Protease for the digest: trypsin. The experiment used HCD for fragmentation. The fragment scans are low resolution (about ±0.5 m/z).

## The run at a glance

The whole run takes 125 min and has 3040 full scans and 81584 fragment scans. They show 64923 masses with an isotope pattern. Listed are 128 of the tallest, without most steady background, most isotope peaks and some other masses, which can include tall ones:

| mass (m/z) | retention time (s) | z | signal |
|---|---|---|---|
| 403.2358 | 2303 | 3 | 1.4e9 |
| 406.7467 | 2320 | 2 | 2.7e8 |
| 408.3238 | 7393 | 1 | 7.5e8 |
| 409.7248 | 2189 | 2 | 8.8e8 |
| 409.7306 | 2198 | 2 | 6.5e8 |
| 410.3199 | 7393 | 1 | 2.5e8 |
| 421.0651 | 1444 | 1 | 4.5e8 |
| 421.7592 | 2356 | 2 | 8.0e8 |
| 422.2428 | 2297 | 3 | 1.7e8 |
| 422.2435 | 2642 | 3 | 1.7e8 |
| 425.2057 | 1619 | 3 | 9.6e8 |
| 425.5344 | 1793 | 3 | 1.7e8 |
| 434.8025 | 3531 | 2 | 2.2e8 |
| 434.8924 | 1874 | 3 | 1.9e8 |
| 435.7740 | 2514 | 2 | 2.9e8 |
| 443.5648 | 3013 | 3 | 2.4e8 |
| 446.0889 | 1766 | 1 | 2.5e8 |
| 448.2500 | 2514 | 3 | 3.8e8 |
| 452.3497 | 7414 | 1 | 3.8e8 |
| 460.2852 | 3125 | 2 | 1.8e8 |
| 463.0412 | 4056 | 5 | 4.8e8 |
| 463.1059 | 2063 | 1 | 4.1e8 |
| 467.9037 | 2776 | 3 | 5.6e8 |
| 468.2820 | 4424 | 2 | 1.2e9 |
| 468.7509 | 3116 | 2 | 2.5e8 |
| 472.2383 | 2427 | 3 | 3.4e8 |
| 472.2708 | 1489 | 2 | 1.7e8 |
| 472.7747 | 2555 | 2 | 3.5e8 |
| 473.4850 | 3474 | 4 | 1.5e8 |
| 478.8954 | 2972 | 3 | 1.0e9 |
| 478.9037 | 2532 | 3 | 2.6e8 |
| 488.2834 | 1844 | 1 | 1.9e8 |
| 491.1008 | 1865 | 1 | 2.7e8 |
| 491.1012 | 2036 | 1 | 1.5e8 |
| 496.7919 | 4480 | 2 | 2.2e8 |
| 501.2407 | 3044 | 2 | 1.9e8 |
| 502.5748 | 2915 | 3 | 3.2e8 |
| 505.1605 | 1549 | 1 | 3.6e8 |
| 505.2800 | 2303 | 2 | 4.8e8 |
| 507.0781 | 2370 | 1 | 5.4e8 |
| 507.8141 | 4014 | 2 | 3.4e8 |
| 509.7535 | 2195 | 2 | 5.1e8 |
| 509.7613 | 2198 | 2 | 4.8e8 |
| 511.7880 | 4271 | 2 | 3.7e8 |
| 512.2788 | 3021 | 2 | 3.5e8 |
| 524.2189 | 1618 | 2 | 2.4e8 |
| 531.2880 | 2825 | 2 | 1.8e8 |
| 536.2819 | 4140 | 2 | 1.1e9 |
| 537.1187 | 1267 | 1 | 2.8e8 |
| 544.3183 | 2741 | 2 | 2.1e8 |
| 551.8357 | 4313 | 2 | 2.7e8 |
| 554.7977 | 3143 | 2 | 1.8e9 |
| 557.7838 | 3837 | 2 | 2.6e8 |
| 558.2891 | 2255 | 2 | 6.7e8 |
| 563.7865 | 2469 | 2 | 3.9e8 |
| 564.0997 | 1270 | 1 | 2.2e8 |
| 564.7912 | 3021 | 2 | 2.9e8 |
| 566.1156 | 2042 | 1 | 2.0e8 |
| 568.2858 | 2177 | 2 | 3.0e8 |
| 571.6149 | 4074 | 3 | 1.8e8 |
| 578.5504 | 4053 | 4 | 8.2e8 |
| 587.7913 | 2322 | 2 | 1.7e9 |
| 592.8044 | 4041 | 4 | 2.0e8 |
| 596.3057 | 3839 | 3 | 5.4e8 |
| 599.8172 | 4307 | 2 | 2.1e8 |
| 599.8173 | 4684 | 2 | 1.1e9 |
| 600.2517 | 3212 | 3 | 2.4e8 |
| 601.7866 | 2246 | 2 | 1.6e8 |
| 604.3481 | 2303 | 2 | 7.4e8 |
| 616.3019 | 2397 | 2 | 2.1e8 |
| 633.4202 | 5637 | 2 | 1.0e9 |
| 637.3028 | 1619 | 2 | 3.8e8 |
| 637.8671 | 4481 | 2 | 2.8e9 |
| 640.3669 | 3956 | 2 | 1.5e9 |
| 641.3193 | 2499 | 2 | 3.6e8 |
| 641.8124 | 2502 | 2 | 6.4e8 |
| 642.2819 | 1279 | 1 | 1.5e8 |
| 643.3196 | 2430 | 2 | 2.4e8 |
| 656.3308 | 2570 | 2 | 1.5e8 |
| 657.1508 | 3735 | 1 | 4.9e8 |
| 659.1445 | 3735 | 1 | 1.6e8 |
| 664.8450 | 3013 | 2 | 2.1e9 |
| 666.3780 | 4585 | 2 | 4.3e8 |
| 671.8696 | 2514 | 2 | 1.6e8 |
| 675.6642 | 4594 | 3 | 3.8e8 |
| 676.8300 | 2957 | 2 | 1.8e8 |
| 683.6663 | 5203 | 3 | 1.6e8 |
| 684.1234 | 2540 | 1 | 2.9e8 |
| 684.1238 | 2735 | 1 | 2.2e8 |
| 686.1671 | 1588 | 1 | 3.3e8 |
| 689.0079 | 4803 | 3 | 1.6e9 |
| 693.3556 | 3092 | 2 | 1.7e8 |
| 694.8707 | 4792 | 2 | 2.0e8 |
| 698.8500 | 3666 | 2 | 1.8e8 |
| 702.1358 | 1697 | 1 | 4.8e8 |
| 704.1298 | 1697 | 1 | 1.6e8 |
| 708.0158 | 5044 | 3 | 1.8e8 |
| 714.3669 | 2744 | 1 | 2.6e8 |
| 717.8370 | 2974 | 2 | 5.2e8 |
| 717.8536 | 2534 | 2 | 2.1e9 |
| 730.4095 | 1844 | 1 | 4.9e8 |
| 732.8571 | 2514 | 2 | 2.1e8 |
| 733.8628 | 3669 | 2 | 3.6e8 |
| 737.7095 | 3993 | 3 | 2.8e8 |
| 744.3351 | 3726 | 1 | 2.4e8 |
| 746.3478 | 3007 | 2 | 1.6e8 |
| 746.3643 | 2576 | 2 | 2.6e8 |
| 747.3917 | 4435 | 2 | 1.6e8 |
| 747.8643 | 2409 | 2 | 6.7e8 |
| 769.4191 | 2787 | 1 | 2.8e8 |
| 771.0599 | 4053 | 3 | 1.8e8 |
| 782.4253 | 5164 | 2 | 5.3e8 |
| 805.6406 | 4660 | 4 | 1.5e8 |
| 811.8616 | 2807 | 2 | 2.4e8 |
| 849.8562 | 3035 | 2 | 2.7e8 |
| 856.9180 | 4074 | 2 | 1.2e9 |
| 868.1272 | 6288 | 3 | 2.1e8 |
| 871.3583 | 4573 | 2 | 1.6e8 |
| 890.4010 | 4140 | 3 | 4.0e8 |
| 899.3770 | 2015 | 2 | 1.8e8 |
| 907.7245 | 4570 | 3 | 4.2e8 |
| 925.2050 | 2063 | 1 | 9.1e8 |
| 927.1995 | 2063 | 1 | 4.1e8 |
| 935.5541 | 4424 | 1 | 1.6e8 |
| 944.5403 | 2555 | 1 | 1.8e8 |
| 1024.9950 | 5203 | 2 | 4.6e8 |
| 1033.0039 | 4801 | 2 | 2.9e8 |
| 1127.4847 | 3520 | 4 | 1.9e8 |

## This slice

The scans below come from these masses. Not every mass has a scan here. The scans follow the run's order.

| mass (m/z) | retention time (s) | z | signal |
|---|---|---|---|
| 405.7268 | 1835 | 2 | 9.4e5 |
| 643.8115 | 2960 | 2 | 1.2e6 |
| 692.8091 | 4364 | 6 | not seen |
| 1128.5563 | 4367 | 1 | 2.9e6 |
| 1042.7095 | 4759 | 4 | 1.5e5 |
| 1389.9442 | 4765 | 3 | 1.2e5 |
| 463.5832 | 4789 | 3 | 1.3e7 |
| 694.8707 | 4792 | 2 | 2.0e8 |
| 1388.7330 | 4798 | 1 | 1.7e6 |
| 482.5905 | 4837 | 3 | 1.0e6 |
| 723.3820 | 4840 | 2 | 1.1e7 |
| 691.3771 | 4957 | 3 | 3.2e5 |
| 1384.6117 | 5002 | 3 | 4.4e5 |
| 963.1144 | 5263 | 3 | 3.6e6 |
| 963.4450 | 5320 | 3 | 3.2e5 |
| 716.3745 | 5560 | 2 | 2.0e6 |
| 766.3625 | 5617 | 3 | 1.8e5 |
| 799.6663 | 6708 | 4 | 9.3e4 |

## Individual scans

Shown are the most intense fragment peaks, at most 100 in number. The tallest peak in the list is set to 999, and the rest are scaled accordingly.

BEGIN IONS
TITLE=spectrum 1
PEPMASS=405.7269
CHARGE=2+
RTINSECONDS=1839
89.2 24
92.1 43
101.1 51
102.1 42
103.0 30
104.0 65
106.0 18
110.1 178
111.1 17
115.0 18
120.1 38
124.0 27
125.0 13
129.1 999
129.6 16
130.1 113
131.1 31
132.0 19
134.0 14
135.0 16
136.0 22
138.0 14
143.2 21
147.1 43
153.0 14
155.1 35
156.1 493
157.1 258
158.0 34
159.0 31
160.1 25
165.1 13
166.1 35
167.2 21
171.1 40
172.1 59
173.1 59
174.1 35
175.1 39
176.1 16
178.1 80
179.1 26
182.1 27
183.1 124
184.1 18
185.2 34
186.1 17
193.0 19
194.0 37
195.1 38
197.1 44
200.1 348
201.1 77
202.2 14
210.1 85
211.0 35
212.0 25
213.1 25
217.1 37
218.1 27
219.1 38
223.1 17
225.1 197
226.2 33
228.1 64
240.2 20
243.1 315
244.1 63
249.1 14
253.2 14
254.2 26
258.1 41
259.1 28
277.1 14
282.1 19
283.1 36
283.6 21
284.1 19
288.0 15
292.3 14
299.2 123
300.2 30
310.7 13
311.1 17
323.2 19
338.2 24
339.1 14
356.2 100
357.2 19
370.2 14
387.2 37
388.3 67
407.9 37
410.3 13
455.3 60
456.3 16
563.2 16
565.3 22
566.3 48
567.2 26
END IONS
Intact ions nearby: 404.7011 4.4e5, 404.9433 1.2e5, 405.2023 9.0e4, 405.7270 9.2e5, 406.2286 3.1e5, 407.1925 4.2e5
Peak assignments: y1 +H = 156.1 | y2 +S = 243.1 | b2 +GV = 157.1 | y2-H2O = 225.1 | y5-H2O = 565.3 | y5-NH3 = 566.3 | b3-H2O = 210.1 | a2 = 129.1 | a3 = 200.1 | y3 or b4 = 356.2 | immonium H = 110.1
Call: GVAQVISH [high]

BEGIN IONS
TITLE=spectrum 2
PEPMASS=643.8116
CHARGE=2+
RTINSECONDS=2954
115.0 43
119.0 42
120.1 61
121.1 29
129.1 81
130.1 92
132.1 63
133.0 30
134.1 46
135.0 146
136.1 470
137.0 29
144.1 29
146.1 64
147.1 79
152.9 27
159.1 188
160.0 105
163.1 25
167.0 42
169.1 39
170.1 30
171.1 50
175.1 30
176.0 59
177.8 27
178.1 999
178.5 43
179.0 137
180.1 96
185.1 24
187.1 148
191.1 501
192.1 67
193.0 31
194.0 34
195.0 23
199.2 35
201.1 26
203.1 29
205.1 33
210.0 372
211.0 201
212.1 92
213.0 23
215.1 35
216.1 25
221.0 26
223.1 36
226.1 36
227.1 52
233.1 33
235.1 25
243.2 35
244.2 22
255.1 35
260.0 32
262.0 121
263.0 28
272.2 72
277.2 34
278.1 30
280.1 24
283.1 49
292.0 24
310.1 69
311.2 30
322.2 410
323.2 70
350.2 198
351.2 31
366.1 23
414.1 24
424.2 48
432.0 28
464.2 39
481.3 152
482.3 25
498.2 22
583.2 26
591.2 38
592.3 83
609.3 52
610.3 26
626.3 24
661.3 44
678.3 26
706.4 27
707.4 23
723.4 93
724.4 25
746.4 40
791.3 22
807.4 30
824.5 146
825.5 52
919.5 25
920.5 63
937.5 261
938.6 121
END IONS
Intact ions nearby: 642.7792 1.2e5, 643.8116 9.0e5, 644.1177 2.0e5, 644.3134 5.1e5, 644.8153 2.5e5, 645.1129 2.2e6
Peak assignments: y1 +K = 147.1 | y2 +Y = 310.1 | y3 +N = 424.2 | y4 +G = 481.3 | y5 +Q = 609.3 | y6 +N = 723.4 | y7 +T = 824.5 | y8 +L = 937.5 | b2 +YW = 350.2 | b5 +LTN = 678.3 | y1-H2O = 129.1 | y1-NH3 = 130.1 | y4-NH3 = 464.2 | y5-NH3 = 592.3 | y6-NH3 = 706.4 | y7-NH3 = 807.4 | y8-H2O = 919.5 | b5-NH3 = 661.3 | a2 = 322.2 | immonium W = 159.1 | b2 iso1 = 351.2 | y4 iso1 = 482.3 | y5 iso1 = 610.3 | y6 iso1 = 724.4 | y7 iso1 = 825.5 | y8 iso1 = 938.6
Call: YWLTNQGNYK [high]

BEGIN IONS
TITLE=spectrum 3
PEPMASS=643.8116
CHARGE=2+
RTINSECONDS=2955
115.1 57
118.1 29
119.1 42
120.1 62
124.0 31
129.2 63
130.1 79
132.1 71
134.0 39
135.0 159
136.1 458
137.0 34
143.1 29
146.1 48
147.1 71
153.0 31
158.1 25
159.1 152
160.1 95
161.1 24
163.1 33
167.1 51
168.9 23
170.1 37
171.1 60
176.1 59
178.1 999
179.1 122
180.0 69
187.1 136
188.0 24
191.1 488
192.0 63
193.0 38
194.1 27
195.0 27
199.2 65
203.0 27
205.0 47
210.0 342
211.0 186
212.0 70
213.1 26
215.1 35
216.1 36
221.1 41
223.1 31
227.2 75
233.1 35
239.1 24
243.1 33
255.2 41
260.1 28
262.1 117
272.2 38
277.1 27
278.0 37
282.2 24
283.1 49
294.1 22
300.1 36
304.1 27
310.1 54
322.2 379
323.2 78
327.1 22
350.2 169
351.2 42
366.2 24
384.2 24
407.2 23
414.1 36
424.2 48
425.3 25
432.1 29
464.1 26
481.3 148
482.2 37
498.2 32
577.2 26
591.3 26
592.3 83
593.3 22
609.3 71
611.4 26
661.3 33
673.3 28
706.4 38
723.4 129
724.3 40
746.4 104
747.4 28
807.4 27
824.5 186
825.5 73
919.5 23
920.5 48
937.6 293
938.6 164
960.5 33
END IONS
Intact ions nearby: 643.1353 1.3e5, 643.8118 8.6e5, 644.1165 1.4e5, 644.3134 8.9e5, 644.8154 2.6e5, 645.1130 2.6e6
The same precursor as scan 2 and at about the same time. Recurring here: scan 2's b2, y1, y3, y4, y5, y6, y7 and y8.
Peak assignments: y1 +K = 147.1 | y3 +NY = 424.2 | y4 +G = 481.3 | y5 +Q = 609.3 | y6 +N = 723.4 | y7 +T = 824.5 | y8 +L = 937.6 | b2 +YW = 350.2 | y1-H2O = 129.2 | y5-NH3 = 592.3 | y6-NH3 = 706.4 | y8-H2O = 919.5 | y8-NH3 = 920.5 | b8-NH3 = 960.5 | a2 = 322.2 | immonium W = 159.1 | b2 iso1 = 351.2 | y4 iso1 = 482.2 | y5-NH3 iso1 = 593.3 | y6 iso1 = 724.3 | y7 iso1 = 825.5 | y8 iso1 = 938.6
Call: YWLTNQGNYK [high]

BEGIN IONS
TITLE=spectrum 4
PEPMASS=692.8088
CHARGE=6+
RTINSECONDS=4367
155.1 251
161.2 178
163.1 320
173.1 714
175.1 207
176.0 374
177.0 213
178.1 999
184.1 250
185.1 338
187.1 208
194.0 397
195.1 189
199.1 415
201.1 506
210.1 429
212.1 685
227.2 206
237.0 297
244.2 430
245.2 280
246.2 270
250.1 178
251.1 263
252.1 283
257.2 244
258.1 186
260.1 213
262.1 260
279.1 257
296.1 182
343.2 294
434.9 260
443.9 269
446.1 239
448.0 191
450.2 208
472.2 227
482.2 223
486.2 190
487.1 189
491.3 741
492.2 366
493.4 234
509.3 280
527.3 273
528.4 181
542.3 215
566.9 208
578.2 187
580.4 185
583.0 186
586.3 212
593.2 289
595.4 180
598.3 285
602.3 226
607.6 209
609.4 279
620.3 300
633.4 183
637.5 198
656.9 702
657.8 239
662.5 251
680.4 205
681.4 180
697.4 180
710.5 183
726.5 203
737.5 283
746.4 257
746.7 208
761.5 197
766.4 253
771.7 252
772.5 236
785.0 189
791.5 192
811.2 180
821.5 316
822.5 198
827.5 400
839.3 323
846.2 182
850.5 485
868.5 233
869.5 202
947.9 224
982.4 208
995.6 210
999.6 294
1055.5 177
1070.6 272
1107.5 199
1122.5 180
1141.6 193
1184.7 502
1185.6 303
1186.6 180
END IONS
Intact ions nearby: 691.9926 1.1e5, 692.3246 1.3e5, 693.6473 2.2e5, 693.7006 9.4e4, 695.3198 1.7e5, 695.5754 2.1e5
Peak assignments: none made
Call: not identified

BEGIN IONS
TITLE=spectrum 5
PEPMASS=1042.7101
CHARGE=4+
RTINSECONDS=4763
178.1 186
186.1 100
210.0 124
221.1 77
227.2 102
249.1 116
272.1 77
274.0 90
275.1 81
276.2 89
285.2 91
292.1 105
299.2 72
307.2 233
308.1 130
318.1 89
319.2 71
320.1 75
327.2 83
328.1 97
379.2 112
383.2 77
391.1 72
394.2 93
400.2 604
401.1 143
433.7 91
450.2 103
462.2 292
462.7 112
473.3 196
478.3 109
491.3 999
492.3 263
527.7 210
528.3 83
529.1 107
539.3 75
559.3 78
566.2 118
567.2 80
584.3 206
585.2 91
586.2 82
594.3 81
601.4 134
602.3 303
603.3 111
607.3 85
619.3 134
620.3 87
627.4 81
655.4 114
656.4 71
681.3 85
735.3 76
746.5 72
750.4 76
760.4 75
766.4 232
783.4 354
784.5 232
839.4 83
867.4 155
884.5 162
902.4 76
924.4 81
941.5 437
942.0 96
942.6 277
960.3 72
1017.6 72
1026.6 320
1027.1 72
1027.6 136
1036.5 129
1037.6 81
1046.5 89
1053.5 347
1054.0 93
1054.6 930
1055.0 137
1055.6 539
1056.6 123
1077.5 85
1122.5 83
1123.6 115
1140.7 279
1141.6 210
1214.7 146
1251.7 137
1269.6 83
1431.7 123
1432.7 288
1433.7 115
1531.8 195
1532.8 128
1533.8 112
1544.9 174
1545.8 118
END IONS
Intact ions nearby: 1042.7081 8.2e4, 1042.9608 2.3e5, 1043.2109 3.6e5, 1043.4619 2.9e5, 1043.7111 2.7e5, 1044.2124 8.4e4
Peak assignments: y2 +C[+57.0215]K = 307.2 | y3 +S = 394.2 | y4 +P = 491.3 | y5 +Q = 619.3 | y6 +F = 766.4 | y7 +T = 867.4 | y9 +GE = 1053.5 | y10 +S = 1140.7 | y12 +YQ = 1431.7 | b2 +[+57.0215]-RA = 285.2 | b3 +D = 400.2 | b4 2+ +P = 249.1 | b5 +S = 584.3 | b6 +A = 655.4 | b6 2+ = 328.1 | b7 +Q = 783.4 | b8 +T = 884.5 | b9 +G = 941.5 | b10 +I = 1054.6 | b11 +C[+57.0215] = 1214.7 | b12 2+ +M[+15.9949] = 681.3 | b13 +A = 1432.7 | b14 +V = 1531.8 | b19 2+ = 1054.0 | y4-H2O = 473.3 | y5-H2O = 601.4 | y5-NH3 = 602.3 | y10-H2O = 1122.5 | b3-NH3 = 383.2 | b9-NH3 = 924.4 | a6 = 627.4 | a10 = 1026.6 | b10-H2O or y9-NH3 = 1036.5 | b3 iso1 = 401.1 | y4 iso1 = 492.3 | b5 iso1 = 585.2 | y5-NH3 iso1 = 603.3 | b7 iso1 = 784.5 | y10 iso1 = 1141.6 | b13 iso1 = 1433.7 | b14 iso1 = 1532.8
Call: [+57.0215]-RADPSAQTGIC[+57.0215]M[+15.9949]AVEGDNC[+57.0215]VFDGVIYQSGETFQPSC[+57.0215]K [medium]

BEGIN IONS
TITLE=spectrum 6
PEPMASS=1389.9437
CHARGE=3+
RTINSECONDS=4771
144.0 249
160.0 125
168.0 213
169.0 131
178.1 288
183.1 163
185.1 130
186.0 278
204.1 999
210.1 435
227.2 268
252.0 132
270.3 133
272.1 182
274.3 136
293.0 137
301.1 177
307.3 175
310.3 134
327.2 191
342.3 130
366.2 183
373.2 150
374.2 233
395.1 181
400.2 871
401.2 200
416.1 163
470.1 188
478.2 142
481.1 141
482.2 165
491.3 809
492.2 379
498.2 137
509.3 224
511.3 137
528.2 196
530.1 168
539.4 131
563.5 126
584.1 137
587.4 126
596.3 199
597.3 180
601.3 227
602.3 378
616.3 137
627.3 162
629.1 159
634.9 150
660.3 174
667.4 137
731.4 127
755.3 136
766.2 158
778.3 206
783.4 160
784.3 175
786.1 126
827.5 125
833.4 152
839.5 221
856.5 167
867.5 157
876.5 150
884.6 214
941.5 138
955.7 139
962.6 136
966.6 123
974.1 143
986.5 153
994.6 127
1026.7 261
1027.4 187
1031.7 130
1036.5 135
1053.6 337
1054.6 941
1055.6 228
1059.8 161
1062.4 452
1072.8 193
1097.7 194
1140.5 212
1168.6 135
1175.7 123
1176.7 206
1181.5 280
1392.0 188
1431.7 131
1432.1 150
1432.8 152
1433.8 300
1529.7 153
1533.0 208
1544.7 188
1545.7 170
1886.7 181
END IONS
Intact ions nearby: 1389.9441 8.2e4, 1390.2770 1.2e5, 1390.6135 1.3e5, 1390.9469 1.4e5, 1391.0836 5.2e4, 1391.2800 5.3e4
Peak assignments: y2 +C[+57.0215]K = 307.3 | y4 +PS = 491.3 | y5 2+ +Q = 310.3 | y7 +TF = 867.5 | y9 +GE = 1053.6 | y10 +S = 1140.5 | y11 2+ +Q = 634.9 | y12 +Y = 1431.7 | y13 +I = 1544.7 | y18 2+ = 1031.7 | b3 +[+57.0215]-RAD = 400.2 | b5 2+ +PS = 293.0 | b7 +AQ = 783.4 | b8 +T = 884.6 | b9 +G = 941.5 | b10 +I = 1054.6 | b13 +C[+57.0215]M[+15.9949]A = 1432.8 | b18 2+ = 974.1 | y5-H2O = 601.3 | y5-NH3 = 602.3 | a6 = 627.3 | a8 = 856.5 | y9-NH3 or b10-H2O = 1036.5 | b3 iso1 = 401.2 | b10 iso1 = 1055.6 | y13 iso1 = 1545.7
Call: [+57.0215]-RADPSAQTGIC[+57.0215]M[+15.9949]AVEGDNC[+57.0215]VFDGVIYQSGETFQPSC[+57.0215]K [medium]

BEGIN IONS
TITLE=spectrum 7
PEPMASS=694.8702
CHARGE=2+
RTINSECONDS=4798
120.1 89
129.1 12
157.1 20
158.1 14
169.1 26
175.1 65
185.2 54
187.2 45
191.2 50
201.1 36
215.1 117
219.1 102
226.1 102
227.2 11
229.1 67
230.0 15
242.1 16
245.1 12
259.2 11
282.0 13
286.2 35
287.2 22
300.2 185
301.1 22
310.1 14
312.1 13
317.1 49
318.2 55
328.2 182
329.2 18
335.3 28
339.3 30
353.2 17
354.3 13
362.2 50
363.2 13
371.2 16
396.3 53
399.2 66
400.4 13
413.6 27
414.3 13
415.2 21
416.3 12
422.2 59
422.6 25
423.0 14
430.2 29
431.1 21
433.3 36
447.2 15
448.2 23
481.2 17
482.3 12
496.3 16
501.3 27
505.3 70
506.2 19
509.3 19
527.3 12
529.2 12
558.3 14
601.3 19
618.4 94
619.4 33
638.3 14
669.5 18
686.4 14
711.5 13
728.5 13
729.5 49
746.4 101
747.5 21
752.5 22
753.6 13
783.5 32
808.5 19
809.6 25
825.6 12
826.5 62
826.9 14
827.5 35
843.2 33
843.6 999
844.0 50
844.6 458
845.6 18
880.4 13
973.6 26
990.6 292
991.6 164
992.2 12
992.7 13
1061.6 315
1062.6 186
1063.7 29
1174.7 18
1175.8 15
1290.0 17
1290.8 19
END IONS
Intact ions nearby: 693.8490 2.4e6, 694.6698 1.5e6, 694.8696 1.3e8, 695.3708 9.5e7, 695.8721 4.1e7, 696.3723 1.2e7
Peak assignments: y1 +R = 175.1 | y2 +C[+57.0215] = 335.3 | y3 +L = 448.2 | y4 +G = 505.3 | y5 +L = 618.4 | y6 +Q = 746.4 | y7 +P = 843.6 | y7 2+ = 422.2 | y8 +F = 990.6 | y9 +A = 1061.6 | b2 +VD = 215.1 | b3 +I = 328.2 | b4 +A = 399.2 | y2-H2O = 317.1 | y2-NH3 = 318.2 | y3-H2O = 430.2 | y6-NH3 = 729.5 | y7-NH3 = 826.5 | y8-NH3 = 973.6 | a2 = 187.2 | a3 = 300.2 | immonium F = 120.1 | b4 iso1 = 400.4 | y4 iso1 = 506.2 | y5 iso1 = 619.4 | y6 iso1 = 747.5 | y8 iso1 = 991.6 | y9 iso1 = 1062.6
Call: VDIAFPQLGLC[+57.0215]R [high]

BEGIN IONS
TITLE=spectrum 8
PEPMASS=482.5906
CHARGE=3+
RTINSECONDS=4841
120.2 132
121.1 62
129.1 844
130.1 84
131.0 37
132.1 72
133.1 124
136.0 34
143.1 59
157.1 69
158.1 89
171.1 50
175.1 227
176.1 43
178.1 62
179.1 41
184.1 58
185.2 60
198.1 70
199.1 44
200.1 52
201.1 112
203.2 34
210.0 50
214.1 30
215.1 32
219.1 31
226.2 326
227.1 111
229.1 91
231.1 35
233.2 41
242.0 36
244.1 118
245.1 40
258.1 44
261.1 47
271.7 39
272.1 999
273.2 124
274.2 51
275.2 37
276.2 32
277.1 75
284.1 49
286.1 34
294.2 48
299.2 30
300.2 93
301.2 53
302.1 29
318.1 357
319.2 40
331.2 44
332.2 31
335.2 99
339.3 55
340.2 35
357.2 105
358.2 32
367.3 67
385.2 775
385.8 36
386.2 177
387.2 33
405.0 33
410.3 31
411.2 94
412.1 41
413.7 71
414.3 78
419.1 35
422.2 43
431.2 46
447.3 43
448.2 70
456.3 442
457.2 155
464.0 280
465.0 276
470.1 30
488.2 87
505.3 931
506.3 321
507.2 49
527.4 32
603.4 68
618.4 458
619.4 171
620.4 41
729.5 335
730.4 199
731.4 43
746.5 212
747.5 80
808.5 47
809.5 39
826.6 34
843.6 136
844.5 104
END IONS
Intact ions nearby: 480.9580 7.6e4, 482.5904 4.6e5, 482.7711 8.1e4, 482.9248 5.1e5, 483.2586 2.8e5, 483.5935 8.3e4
Against scan 7, the neutral mass is about 57.02 Da heavier. The peaks in common include that scan's y1, y2, y3, y4, y5, y6, y7 and y7 2+. Shifted by that mass: that scan's b2 to 272.1, b3 to 385.2, b4 to 456.3.
Peak assignments: y1 +R = 175.1 | y2 +C[+57.0215] = 335.2 | y3 +L = 448.2 | y4 +G = 505.3 | y5 +L = 618.4 | y6 +Q = 746.5 | y7 +P = 843.6 | y7 2+ = 422.2 | b2 +[+57.0215]-VD = 272.1 | b3 +I = 385.2 | b4 +A = 456.3 | y1-NH3 = 158.1 | y2-NH3 = 318.1 | y4-NH3 = 488.2 | a1 = 129.1 | a2 = 244.1 | a3 = 357.2 | immonium F = 120.2 | b4 iso1 = 457.2 | y4 iso1 = 506.3 | y5 iso1 = 619.4 | y6 iso1 = 747.5
Call: [+57.0215]-VDIAFPQLGLC[+57.0215]R [fairly high]

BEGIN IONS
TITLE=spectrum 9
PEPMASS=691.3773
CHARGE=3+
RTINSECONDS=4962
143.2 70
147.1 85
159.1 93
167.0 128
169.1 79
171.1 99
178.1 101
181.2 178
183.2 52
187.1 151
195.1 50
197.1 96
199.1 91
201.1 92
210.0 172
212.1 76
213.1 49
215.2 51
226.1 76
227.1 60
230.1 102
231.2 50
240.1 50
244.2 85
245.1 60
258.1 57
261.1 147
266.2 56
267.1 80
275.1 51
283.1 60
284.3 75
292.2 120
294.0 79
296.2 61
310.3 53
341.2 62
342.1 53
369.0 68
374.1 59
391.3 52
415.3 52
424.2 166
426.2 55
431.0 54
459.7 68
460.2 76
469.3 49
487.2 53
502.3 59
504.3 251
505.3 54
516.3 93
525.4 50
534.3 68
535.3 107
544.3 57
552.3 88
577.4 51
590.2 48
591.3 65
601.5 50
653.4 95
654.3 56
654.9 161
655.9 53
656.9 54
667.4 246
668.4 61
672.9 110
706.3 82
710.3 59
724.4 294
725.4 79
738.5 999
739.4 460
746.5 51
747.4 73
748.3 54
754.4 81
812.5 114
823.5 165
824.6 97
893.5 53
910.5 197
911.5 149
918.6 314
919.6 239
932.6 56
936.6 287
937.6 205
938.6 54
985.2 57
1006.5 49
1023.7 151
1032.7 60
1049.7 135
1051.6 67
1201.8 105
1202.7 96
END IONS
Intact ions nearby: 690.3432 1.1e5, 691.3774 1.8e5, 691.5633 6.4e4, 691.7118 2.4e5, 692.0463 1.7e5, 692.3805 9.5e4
Peak assignments: y2 +NK = 261.1 | y3 +Y = 424.2 | y4 +Q = 552.3 | y5 +T = 653.4 | y6 +A = 724.4 | y7 +V = 823.5 | y8 +S = 910.5 | y9 +L = 1023.7 | b1 +[+57.0215]-H = 195.1 | b2 +P = 292.2 | b3 +V = 391.3 | b4 +L = 504.3 | b5 +Y = 667.4 | b6 +A = 738.5 | b8 +PT = 936.6 | b9 +I = 1049.7 | b9 2+ = 525.4 | y2-NH3 = 244.2 | y4-NH3 = 535.3 | y6-H2O = 706.3 | b8-H2O = 918.6 | b9-H2O 2+ = 516.3 | y1 or b2 2+ = 147.1 | b4 iso1 = 505.3 | b5 iso1 = 668.4 | y6 iso1 = 725.4 | b6 iso1 = 739.4 | y7 iso1 = 824.6 | b8 iso1 = 937.6
Call: [+57.0215]-HPVLYAPTILSVATQYNK [low]; alternatively H[+57.0215]PVLYAPTILSVATQYNK [low]

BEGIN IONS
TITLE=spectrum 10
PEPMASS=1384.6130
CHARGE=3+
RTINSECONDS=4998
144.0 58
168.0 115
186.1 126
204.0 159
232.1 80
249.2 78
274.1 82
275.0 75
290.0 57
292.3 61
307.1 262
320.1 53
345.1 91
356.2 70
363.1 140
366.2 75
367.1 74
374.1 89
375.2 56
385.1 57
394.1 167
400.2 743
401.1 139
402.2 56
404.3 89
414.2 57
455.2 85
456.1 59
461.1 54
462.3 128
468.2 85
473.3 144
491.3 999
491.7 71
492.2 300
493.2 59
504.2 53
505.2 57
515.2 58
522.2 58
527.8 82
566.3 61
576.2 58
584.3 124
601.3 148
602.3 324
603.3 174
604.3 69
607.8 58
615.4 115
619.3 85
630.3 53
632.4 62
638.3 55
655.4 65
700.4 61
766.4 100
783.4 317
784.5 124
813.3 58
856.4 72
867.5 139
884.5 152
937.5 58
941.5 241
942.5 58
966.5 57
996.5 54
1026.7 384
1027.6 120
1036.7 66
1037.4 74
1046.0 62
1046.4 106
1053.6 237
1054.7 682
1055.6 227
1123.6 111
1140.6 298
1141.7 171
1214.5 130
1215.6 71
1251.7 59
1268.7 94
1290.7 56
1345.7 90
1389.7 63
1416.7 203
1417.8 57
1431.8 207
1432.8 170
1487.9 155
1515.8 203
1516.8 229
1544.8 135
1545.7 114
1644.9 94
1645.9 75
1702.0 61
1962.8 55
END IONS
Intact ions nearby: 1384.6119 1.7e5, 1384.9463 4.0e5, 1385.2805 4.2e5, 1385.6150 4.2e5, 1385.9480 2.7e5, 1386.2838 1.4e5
Peak assignments: y2 +C[+57.0215]K = 307.1 | y3 +S = 394.1 | y4 +P = 491.3 | y5 +Q = 619.3 | y6 +F = 766.4 | y7 +T = 867.5 | y8 +E = 996.5 | y9 +G = 1053.6 | y10 +S = 1140.6 | y11 +Q = 1268.7 | y12 +Y = 1431.8 | y13 +I = 1544.8 | b3 +[+57.0215]-RAD = 400.2 | b4 2+ +P = 249.2 | b5 +S = 584.3 | b6 +A = 655.4 | b7 +Q = 783.4 | b8 +T = 884.5 | b9 +G = 941.5 | b10 +I = 1054.7 | b11 +C[+57.0215] = 1214.5 | b11 2+ = 607.8 | b12 +M = 1345.7 | b13 +A = 1416.7 | b14 +V = 1515.8 | b15 +E = 1644.9 | b16 +G = 1702.0 | b19 2+ +DNC[+57.0215] = 1046.4 | y4-H2O = 473.3 | y5-H2O = 601.3 | y5-NH3 = 602.3 | y10-NH3 = 1123.6 | y11-NH3 = 1251.7 | b5-H2O = 566.3 | b6-NH3 = 638.3 | a10 = 1026.7 | b3 iso1 = 401.1 | b7 iso1 = 784.5 | b9 iso1 = 942.5 | b10 iso1 = 1055.6 | y10 iso1 = 1141.7 | b11 iso1 = 1215.6 | b13 iso1 = 1417.8 | y12 iso1 = 1432.8 | b14 iso1 = 1516.8 | y13 iso1 = 1545.7 | b15 iso1 = 1645.9
Call: [+57.0215]-RADPSAQTGIC[+57.0215]MAVEGDNC[+57.0215]VFDGVIYQSGETFQPSC[+57.0215]K [medium]

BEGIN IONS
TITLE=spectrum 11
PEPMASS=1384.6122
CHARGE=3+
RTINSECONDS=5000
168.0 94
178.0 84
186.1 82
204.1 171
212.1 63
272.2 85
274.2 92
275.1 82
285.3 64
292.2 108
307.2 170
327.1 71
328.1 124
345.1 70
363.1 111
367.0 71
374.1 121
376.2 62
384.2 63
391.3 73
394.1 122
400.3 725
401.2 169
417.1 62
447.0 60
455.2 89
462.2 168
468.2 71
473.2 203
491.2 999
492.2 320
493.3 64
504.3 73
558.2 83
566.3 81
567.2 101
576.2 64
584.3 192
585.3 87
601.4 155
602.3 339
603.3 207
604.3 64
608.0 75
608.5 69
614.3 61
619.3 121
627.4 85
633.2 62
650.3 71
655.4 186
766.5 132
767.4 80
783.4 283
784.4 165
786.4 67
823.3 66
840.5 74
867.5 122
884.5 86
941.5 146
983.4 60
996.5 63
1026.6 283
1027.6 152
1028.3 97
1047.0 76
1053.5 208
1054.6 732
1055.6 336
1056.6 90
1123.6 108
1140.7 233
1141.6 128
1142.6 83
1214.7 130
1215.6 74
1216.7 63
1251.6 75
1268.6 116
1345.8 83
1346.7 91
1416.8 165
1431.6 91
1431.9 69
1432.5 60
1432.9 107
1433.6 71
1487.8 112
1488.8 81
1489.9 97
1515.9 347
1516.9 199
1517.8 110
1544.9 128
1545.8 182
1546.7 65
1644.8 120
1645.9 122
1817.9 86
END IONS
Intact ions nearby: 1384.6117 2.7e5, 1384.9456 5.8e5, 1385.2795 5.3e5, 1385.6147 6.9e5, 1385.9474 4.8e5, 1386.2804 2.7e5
Peak assignments: y2 +C[+57.0215]K = 307.2 | y3 +S = 394.1 | y4 +P = 491.2 | y5 +Q = 619.3 | y6 +F = 766.5 | y7 +T = 867.5 | y8 +E = 996.5 | y9 +G = 1053.5 | y10 +S = 1140.7 | y11 +Q = 1268.6 | y12 +Y = 1431.6 | y13 +I = 1544.9 | b2 +[+57.0215]-RA = 285.3 | b3 +D = 400.3 | b5 +PS = 584.3 | b6 +A = 655.4 | b6 2+ = 328.1 | b7 +Q = 783.4 | b8 +T = 884.5 | b9 +G = 941.5 | b10 +I = 1054.6 | b11 +C[+57.0215] = 1214.7 | b11 2+ = 608.0 | b12 +M = 1345.8 | b13 +A = 1416.8 | b14 +V = 1515.9 | b15 +E = 1644.8 | y3-H2O = 376.2 | y4-H2O = 473.2 | y5-H2O = 601.4 | y5-NH3 = 602.3 | y11-NH3 = 1251.6 | b5-H2O = 566.3 | b5-NH3 = 567.2 | b26-H2O 2+ = 1433.6 | a6 = 627.4 | a14 = 1487.8 | b3 iso1 = 401.2 | y4 iso1 = 492.2 | b5 iso1 = 585.3 | y6 iso1 = 767.4 | b7 iso1 = 784.4 | b10 iso1 = 1055.6 | y10 iso1 = 1141.6 | b11 iso1 = 1215.6 | b14 iso1 = 1516.9 | b15 iso1 = 1645.9
Call: [+57.0215]-RADPSAQTGIC[+57.0215]MAVEGDNC[+57.0215]VFDGVIYQSGETFQPSC[+57.0215]K [medium]

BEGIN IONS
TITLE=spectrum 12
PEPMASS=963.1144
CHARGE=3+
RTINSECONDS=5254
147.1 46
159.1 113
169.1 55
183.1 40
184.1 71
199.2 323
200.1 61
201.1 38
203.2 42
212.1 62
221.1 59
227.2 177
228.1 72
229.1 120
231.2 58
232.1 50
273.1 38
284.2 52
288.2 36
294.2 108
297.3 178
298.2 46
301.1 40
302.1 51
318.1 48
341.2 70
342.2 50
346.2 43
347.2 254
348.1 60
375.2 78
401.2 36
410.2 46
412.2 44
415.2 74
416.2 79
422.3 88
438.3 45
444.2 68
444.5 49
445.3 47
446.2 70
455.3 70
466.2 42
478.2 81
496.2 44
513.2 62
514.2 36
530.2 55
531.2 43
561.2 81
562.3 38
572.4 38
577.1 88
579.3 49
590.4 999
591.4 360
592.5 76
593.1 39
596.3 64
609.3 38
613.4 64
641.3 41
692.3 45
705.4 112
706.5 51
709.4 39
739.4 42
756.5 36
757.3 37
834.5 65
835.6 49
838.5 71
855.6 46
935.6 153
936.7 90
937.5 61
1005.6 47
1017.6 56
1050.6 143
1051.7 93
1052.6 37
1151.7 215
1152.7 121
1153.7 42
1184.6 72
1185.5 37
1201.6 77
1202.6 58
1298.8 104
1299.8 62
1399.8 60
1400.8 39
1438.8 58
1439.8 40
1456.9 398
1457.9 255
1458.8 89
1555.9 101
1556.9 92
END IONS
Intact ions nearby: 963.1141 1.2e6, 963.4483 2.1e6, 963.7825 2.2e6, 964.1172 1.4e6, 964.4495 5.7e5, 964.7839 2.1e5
Peak assignments: y1 +K = 147.1 | y2 +F = 294.2 | y3 +K = 422.3 | y5 +PA = 590.4 | y6 +D = 705.4 | y7 +E = 834.5 | y8 +T = 935.6 | y9 +D = 1050.6 | y10 +T = 1151.7 | y11 +F = 1298.8 | y12 +T = 1399.8 | y13 +G = 1456.9 | y14 +V = 1555.9 | b2 +LL = 227.2 | b3 +N = 341.2 | b4 +N = 455.3 | b5 +W = 641.3 | b6 +D = 756.5 | b7 +V = 855.6 | b10 +C[+57.0215]AD = 1201.6 | b4-NH3 = 438.3 | b6-NH3 = 739.4 | b7-NH3 = 838.5 | b10-NH3 = 1184.6 | a2 = 199.2 | immonium W = 159.1 | y5 iso1 = 591.4 | y6 iso1 = 706.5 | y8 iso1 = 936.7 | y9 iso1 = 1051.7 | y10 iso1 = 1152.7 | b10-NH3 iso1 = 1185.5 | b10 iso1 = 1202.6 | y11 iso1 = 1299.8 | y12 iso1 = 1400.8 | y13 iso1 = 1457.9 | y14 iso1 = 1556.9
Call: LLNNWDVC[+57.0215]ADMVGTFTDTEDPAKFK [high]

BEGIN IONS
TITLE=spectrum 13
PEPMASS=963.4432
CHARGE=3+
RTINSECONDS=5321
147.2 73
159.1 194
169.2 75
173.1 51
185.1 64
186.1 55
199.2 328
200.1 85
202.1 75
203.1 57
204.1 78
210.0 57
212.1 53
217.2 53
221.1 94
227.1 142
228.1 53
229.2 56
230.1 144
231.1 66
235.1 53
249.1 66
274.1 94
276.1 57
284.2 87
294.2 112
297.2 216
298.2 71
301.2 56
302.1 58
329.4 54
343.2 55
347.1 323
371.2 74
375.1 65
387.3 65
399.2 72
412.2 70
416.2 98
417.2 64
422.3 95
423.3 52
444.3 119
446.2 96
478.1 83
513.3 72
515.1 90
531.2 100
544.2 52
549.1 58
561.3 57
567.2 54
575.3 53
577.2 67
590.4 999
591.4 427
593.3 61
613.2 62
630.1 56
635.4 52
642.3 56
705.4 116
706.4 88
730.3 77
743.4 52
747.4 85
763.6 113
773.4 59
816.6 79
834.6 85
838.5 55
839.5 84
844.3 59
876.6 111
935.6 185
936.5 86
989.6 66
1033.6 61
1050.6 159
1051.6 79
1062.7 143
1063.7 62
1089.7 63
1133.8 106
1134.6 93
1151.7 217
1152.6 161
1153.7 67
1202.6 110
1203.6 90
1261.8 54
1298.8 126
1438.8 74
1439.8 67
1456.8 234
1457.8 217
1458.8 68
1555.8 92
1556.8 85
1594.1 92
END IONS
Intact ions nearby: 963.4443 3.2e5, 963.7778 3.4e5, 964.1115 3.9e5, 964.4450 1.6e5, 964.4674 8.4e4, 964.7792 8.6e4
Against scan 12, this peptide measures about 0.99 Da heavier. Recurring here: scan 12's y6, y7, y8, y9, y10, y11, y13 and y14.
Peak assignments: y1 +K = 147.2 | y2 +F = 294.2 | y3 +K = 422.3 | y5 +PA = 590.4 | y6 +D = 705.4 | y7 +E = 834.6 | y8 +T = 935.6 | y9 +D = 1050.6 | y10 +T = 1151.7 | y11 +F = 1298.8 | y13 +GT = 1456.8 | y14 +V = 1555.8 | b5 = 642.3 | b10 = 1202.6 | y7-H2O = 816.6 | y9-NH3 = 1033.6 | y13-H2O = 1438.8 | b7-H2O = 838.5 | b7-NH3 = 839.5 | a2 = 199.2 | immonium W = 159.1 | y5 iso1 = 591.4 | y8 iso1 = 936.5 | y9 iso1 = 1051.6 | y10 iso1 = 1152.6 | b10 iso1 = 1203.6 | y13 iso1 = 1457.8 | y14 iso1 = 1556.8
Call: LLN[+0.9840]NWDVC[+57.0215]ADMVGTFTDTEDPAKFK [low]; alternatively LLNN[+0.9840]WDVC[+57.0215]ADMVGTFTDTEDPAKFK [low]

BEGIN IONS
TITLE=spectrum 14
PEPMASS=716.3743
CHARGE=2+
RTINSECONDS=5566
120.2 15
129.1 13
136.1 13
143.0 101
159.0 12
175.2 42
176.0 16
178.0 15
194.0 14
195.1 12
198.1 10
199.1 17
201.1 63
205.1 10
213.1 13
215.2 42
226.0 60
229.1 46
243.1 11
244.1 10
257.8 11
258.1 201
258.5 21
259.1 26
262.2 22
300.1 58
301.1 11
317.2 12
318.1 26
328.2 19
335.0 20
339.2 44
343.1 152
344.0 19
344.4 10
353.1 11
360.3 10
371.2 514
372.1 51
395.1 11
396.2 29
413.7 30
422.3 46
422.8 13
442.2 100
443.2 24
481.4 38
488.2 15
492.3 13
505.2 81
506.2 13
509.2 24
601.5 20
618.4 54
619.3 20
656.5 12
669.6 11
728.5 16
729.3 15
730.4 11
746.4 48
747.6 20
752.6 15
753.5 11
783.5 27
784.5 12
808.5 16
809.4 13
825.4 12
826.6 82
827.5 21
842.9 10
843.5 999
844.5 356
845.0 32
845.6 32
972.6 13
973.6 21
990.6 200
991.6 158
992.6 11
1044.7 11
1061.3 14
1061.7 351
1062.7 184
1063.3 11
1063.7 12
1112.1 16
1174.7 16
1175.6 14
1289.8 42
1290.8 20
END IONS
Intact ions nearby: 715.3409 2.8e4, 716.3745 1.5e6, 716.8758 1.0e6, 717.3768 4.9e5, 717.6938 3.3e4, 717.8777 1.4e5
Compared with scan 8, this peptide measures about 14.02 Da lighter. The peaks in common include scan 8's y1, y2, y4, y5, y6, y7 and y7 2+. Shifted by that mass: scan 8's b2 to 258.1, b3 to 371.2, b4 to 442.2.
Peak assignments: y1 +R = 175.2 | y2 +C[+57.0215] = 335.0 | y4 +GL = 505.2 | y5 +L = 618.4 | y6 +Q = 746.4 | y7 +P = 843.5 | y7 2+ = 422.3 | y8 +F = 990.6 | y9 +A = 1061.7 | y11 +DI = 1289.8 | b1 +[+43.0058]-V = 143.0 | b2 +D = 258.1 | b3 +I = 371.2 | b4 +A = 442.2 | y2-NH3 = 318.1 | y7-NH3 = 826.6 | y8-NH3 = 973.6 | a3 = 343.1 | b3 iso1 = 372.1 | b4 iso1 = 443.2 | y4 iso1 = 506.2 | y5 iso1 = 619.3 | y6 iso1 = 747.6 | y7-NH3 iso1 = 827.5 | y7 iso1 = 844.5 | y8 iso1 = 991.6 | y9 iso1 = 1062.7 | y11 iso1 = 1290.8
Call: [+43.0058]-VDIAFPQLGLC[+57.0215]R [fairly high]

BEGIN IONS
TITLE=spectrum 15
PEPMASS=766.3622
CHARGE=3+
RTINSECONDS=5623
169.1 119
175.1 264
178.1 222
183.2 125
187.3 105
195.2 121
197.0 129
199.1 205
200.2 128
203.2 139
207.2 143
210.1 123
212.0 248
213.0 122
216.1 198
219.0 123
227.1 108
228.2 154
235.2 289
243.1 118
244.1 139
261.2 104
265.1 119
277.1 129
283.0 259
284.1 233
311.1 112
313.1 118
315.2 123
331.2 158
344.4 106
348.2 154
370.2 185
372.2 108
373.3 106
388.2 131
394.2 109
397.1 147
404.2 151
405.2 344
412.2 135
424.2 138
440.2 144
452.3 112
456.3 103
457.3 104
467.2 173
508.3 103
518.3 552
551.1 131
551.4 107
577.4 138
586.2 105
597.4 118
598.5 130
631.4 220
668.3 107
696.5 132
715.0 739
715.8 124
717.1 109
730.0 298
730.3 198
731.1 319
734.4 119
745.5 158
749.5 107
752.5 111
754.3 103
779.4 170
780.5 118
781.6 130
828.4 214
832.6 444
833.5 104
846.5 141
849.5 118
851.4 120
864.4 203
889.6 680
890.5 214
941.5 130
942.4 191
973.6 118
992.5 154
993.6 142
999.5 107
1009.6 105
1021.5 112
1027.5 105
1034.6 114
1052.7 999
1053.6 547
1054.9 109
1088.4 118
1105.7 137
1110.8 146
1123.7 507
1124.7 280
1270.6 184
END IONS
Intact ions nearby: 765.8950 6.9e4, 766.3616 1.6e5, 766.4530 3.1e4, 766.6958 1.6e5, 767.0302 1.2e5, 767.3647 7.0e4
Peak assignments: y1 +R = 175.1 | y3 +TE = 405.2 | y4 +L = 518.3 | y5 +L = 631.4 | y6 +N = 745.5 | y7 +S = 832.6 | y8 +G = 889.6 | y9 +Y = 1052.7 | y10 +A = 1123.7 | y11 +F = 1270.6 | y19 2+ = 1105.7 | b2 +SQ = 216.1 | b3 +D = 331.2 | b8 = 864.4 | b9 +Y = 1027.5 | b2-NH3 = 199.1 | b3-H2O = 313.1 | b4-H2O = 370.2 | b6-H2O = 586.2 | b4 or y3-NH3 = 388.2 | y7 iso1 = 833.5 | y9 iso1 = 1053.6 | y10 iso1 = 1124.7
Call: SQDGESFLYFAYGSNLLTER [high]

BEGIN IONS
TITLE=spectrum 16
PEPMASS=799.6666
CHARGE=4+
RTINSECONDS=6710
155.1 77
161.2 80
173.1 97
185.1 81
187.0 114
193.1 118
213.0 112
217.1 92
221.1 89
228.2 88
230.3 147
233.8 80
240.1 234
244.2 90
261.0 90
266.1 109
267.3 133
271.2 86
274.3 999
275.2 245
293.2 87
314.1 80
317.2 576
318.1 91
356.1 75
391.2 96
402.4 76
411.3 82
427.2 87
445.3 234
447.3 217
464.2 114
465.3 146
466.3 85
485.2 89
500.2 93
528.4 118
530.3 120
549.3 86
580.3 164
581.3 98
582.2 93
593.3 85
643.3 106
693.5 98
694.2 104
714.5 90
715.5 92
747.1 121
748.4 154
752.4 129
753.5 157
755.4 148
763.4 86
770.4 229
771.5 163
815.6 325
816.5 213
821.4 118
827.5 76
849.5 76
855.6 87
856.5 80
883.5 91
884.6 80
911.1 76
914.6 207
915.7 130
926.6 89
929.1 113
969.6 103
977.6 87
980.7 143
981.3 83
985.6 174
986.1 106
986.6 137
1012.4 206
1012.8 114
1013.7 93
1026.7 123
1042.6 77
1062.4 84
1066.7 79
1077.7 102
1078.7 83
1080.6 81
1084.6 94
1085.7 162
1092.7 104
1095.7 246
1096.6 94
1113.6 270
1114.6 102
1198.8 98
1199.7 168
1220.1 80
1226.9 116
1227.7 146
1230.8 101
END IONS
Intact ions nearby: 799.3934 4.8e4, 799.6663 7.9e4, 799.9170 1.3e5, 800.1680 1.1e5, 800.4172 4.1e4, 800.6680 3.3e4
Peak assignments: y2 +NK = 261.0 | y8 = 855.6 | y9 +N = 969.6 | y10 +G = 1026.7 | y11 +S = 1113.6 | y17 2+ = 827.5 | b5 2+ = 293.2 | b9 2+ = 465.3 | b22 2+ = 1084.6 | b25 2+ +GND = 1227.7 | y11 iso1 = 1114.6
Call: SKQLKSSGIAKPEEGQ[+0.9840]PAGSVSGNDITAPPNK selected as M+2 [very low]

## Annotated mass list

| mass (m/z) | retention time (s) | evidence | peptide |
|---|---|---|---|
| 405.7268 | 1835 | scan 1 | GVAQVISH |
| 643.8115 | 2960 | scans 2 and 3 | YWLTNQGNYK |
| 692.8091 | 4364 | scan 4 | no label |
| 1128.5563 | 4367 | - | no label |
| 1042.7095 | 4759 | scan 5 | [+57.0215]-RADPSAQTGIC[+57.0215]M[+15.9949]AVEGDNC[+57.0215]VFDGVIYQSGETFQPSC[+57.0215]K (uncertain) |
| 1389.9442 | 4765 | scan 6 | [+57.0215]-RADPSAQTGIC[+57.0215]M[+15.9949]AVEGDNC[+57.0215]VFDGVIYQSGETFQPSC[+57.0215]K (uncertain) |
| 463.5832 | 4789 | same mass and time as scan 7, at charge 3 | VDIAFPQLGLC[+57.0215]R |
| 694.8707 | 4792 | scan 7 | VDIAFPQLGLC[+57.0215]R |
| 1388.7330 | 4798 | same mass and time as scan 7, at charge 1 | VDIAFPQLGLC[+57.0215]R |
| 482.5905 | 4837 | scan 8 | [+57.0215]-VDIAFPQLGLC[+57.0215]R |
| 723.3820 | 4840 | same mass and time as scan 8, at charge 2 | [+57.0215]-VDIAFPQLGLC[+57.0215]R |
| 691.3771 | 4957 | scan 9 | [+57.0215]-HPVLYAPTILSVATQYNK (site uncertain) |
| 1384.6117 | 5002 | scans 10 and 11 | [+57.0215]-RADPSAQTGIC[+57.0215]MAVEGDNC[+57.0215]VFDGVIYQSGETFQPSC[+57.0215]K (uncertain) |
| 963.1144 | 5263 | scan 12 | LLNNWDVC[+57.0215]ADMVGTFTDTEDPAKFK |
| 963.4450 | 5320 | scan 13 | LLN[+0.9840]NWDVC[+57.0215]ADMVGTFTDTEDPAKFK (site uncertain) |
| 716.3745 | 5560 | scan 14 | [+43.0058]-VDIAFPQLGLC[+57.0215]R |
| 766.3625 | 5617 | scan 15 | SQDGESFLYFAYGSNLLTER |
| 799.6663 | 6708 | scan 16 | SKQLKSSGIAKPEEGQ[+0.9840]PAGSVSGNDITAPPNK selected as M+2 (only a guess) |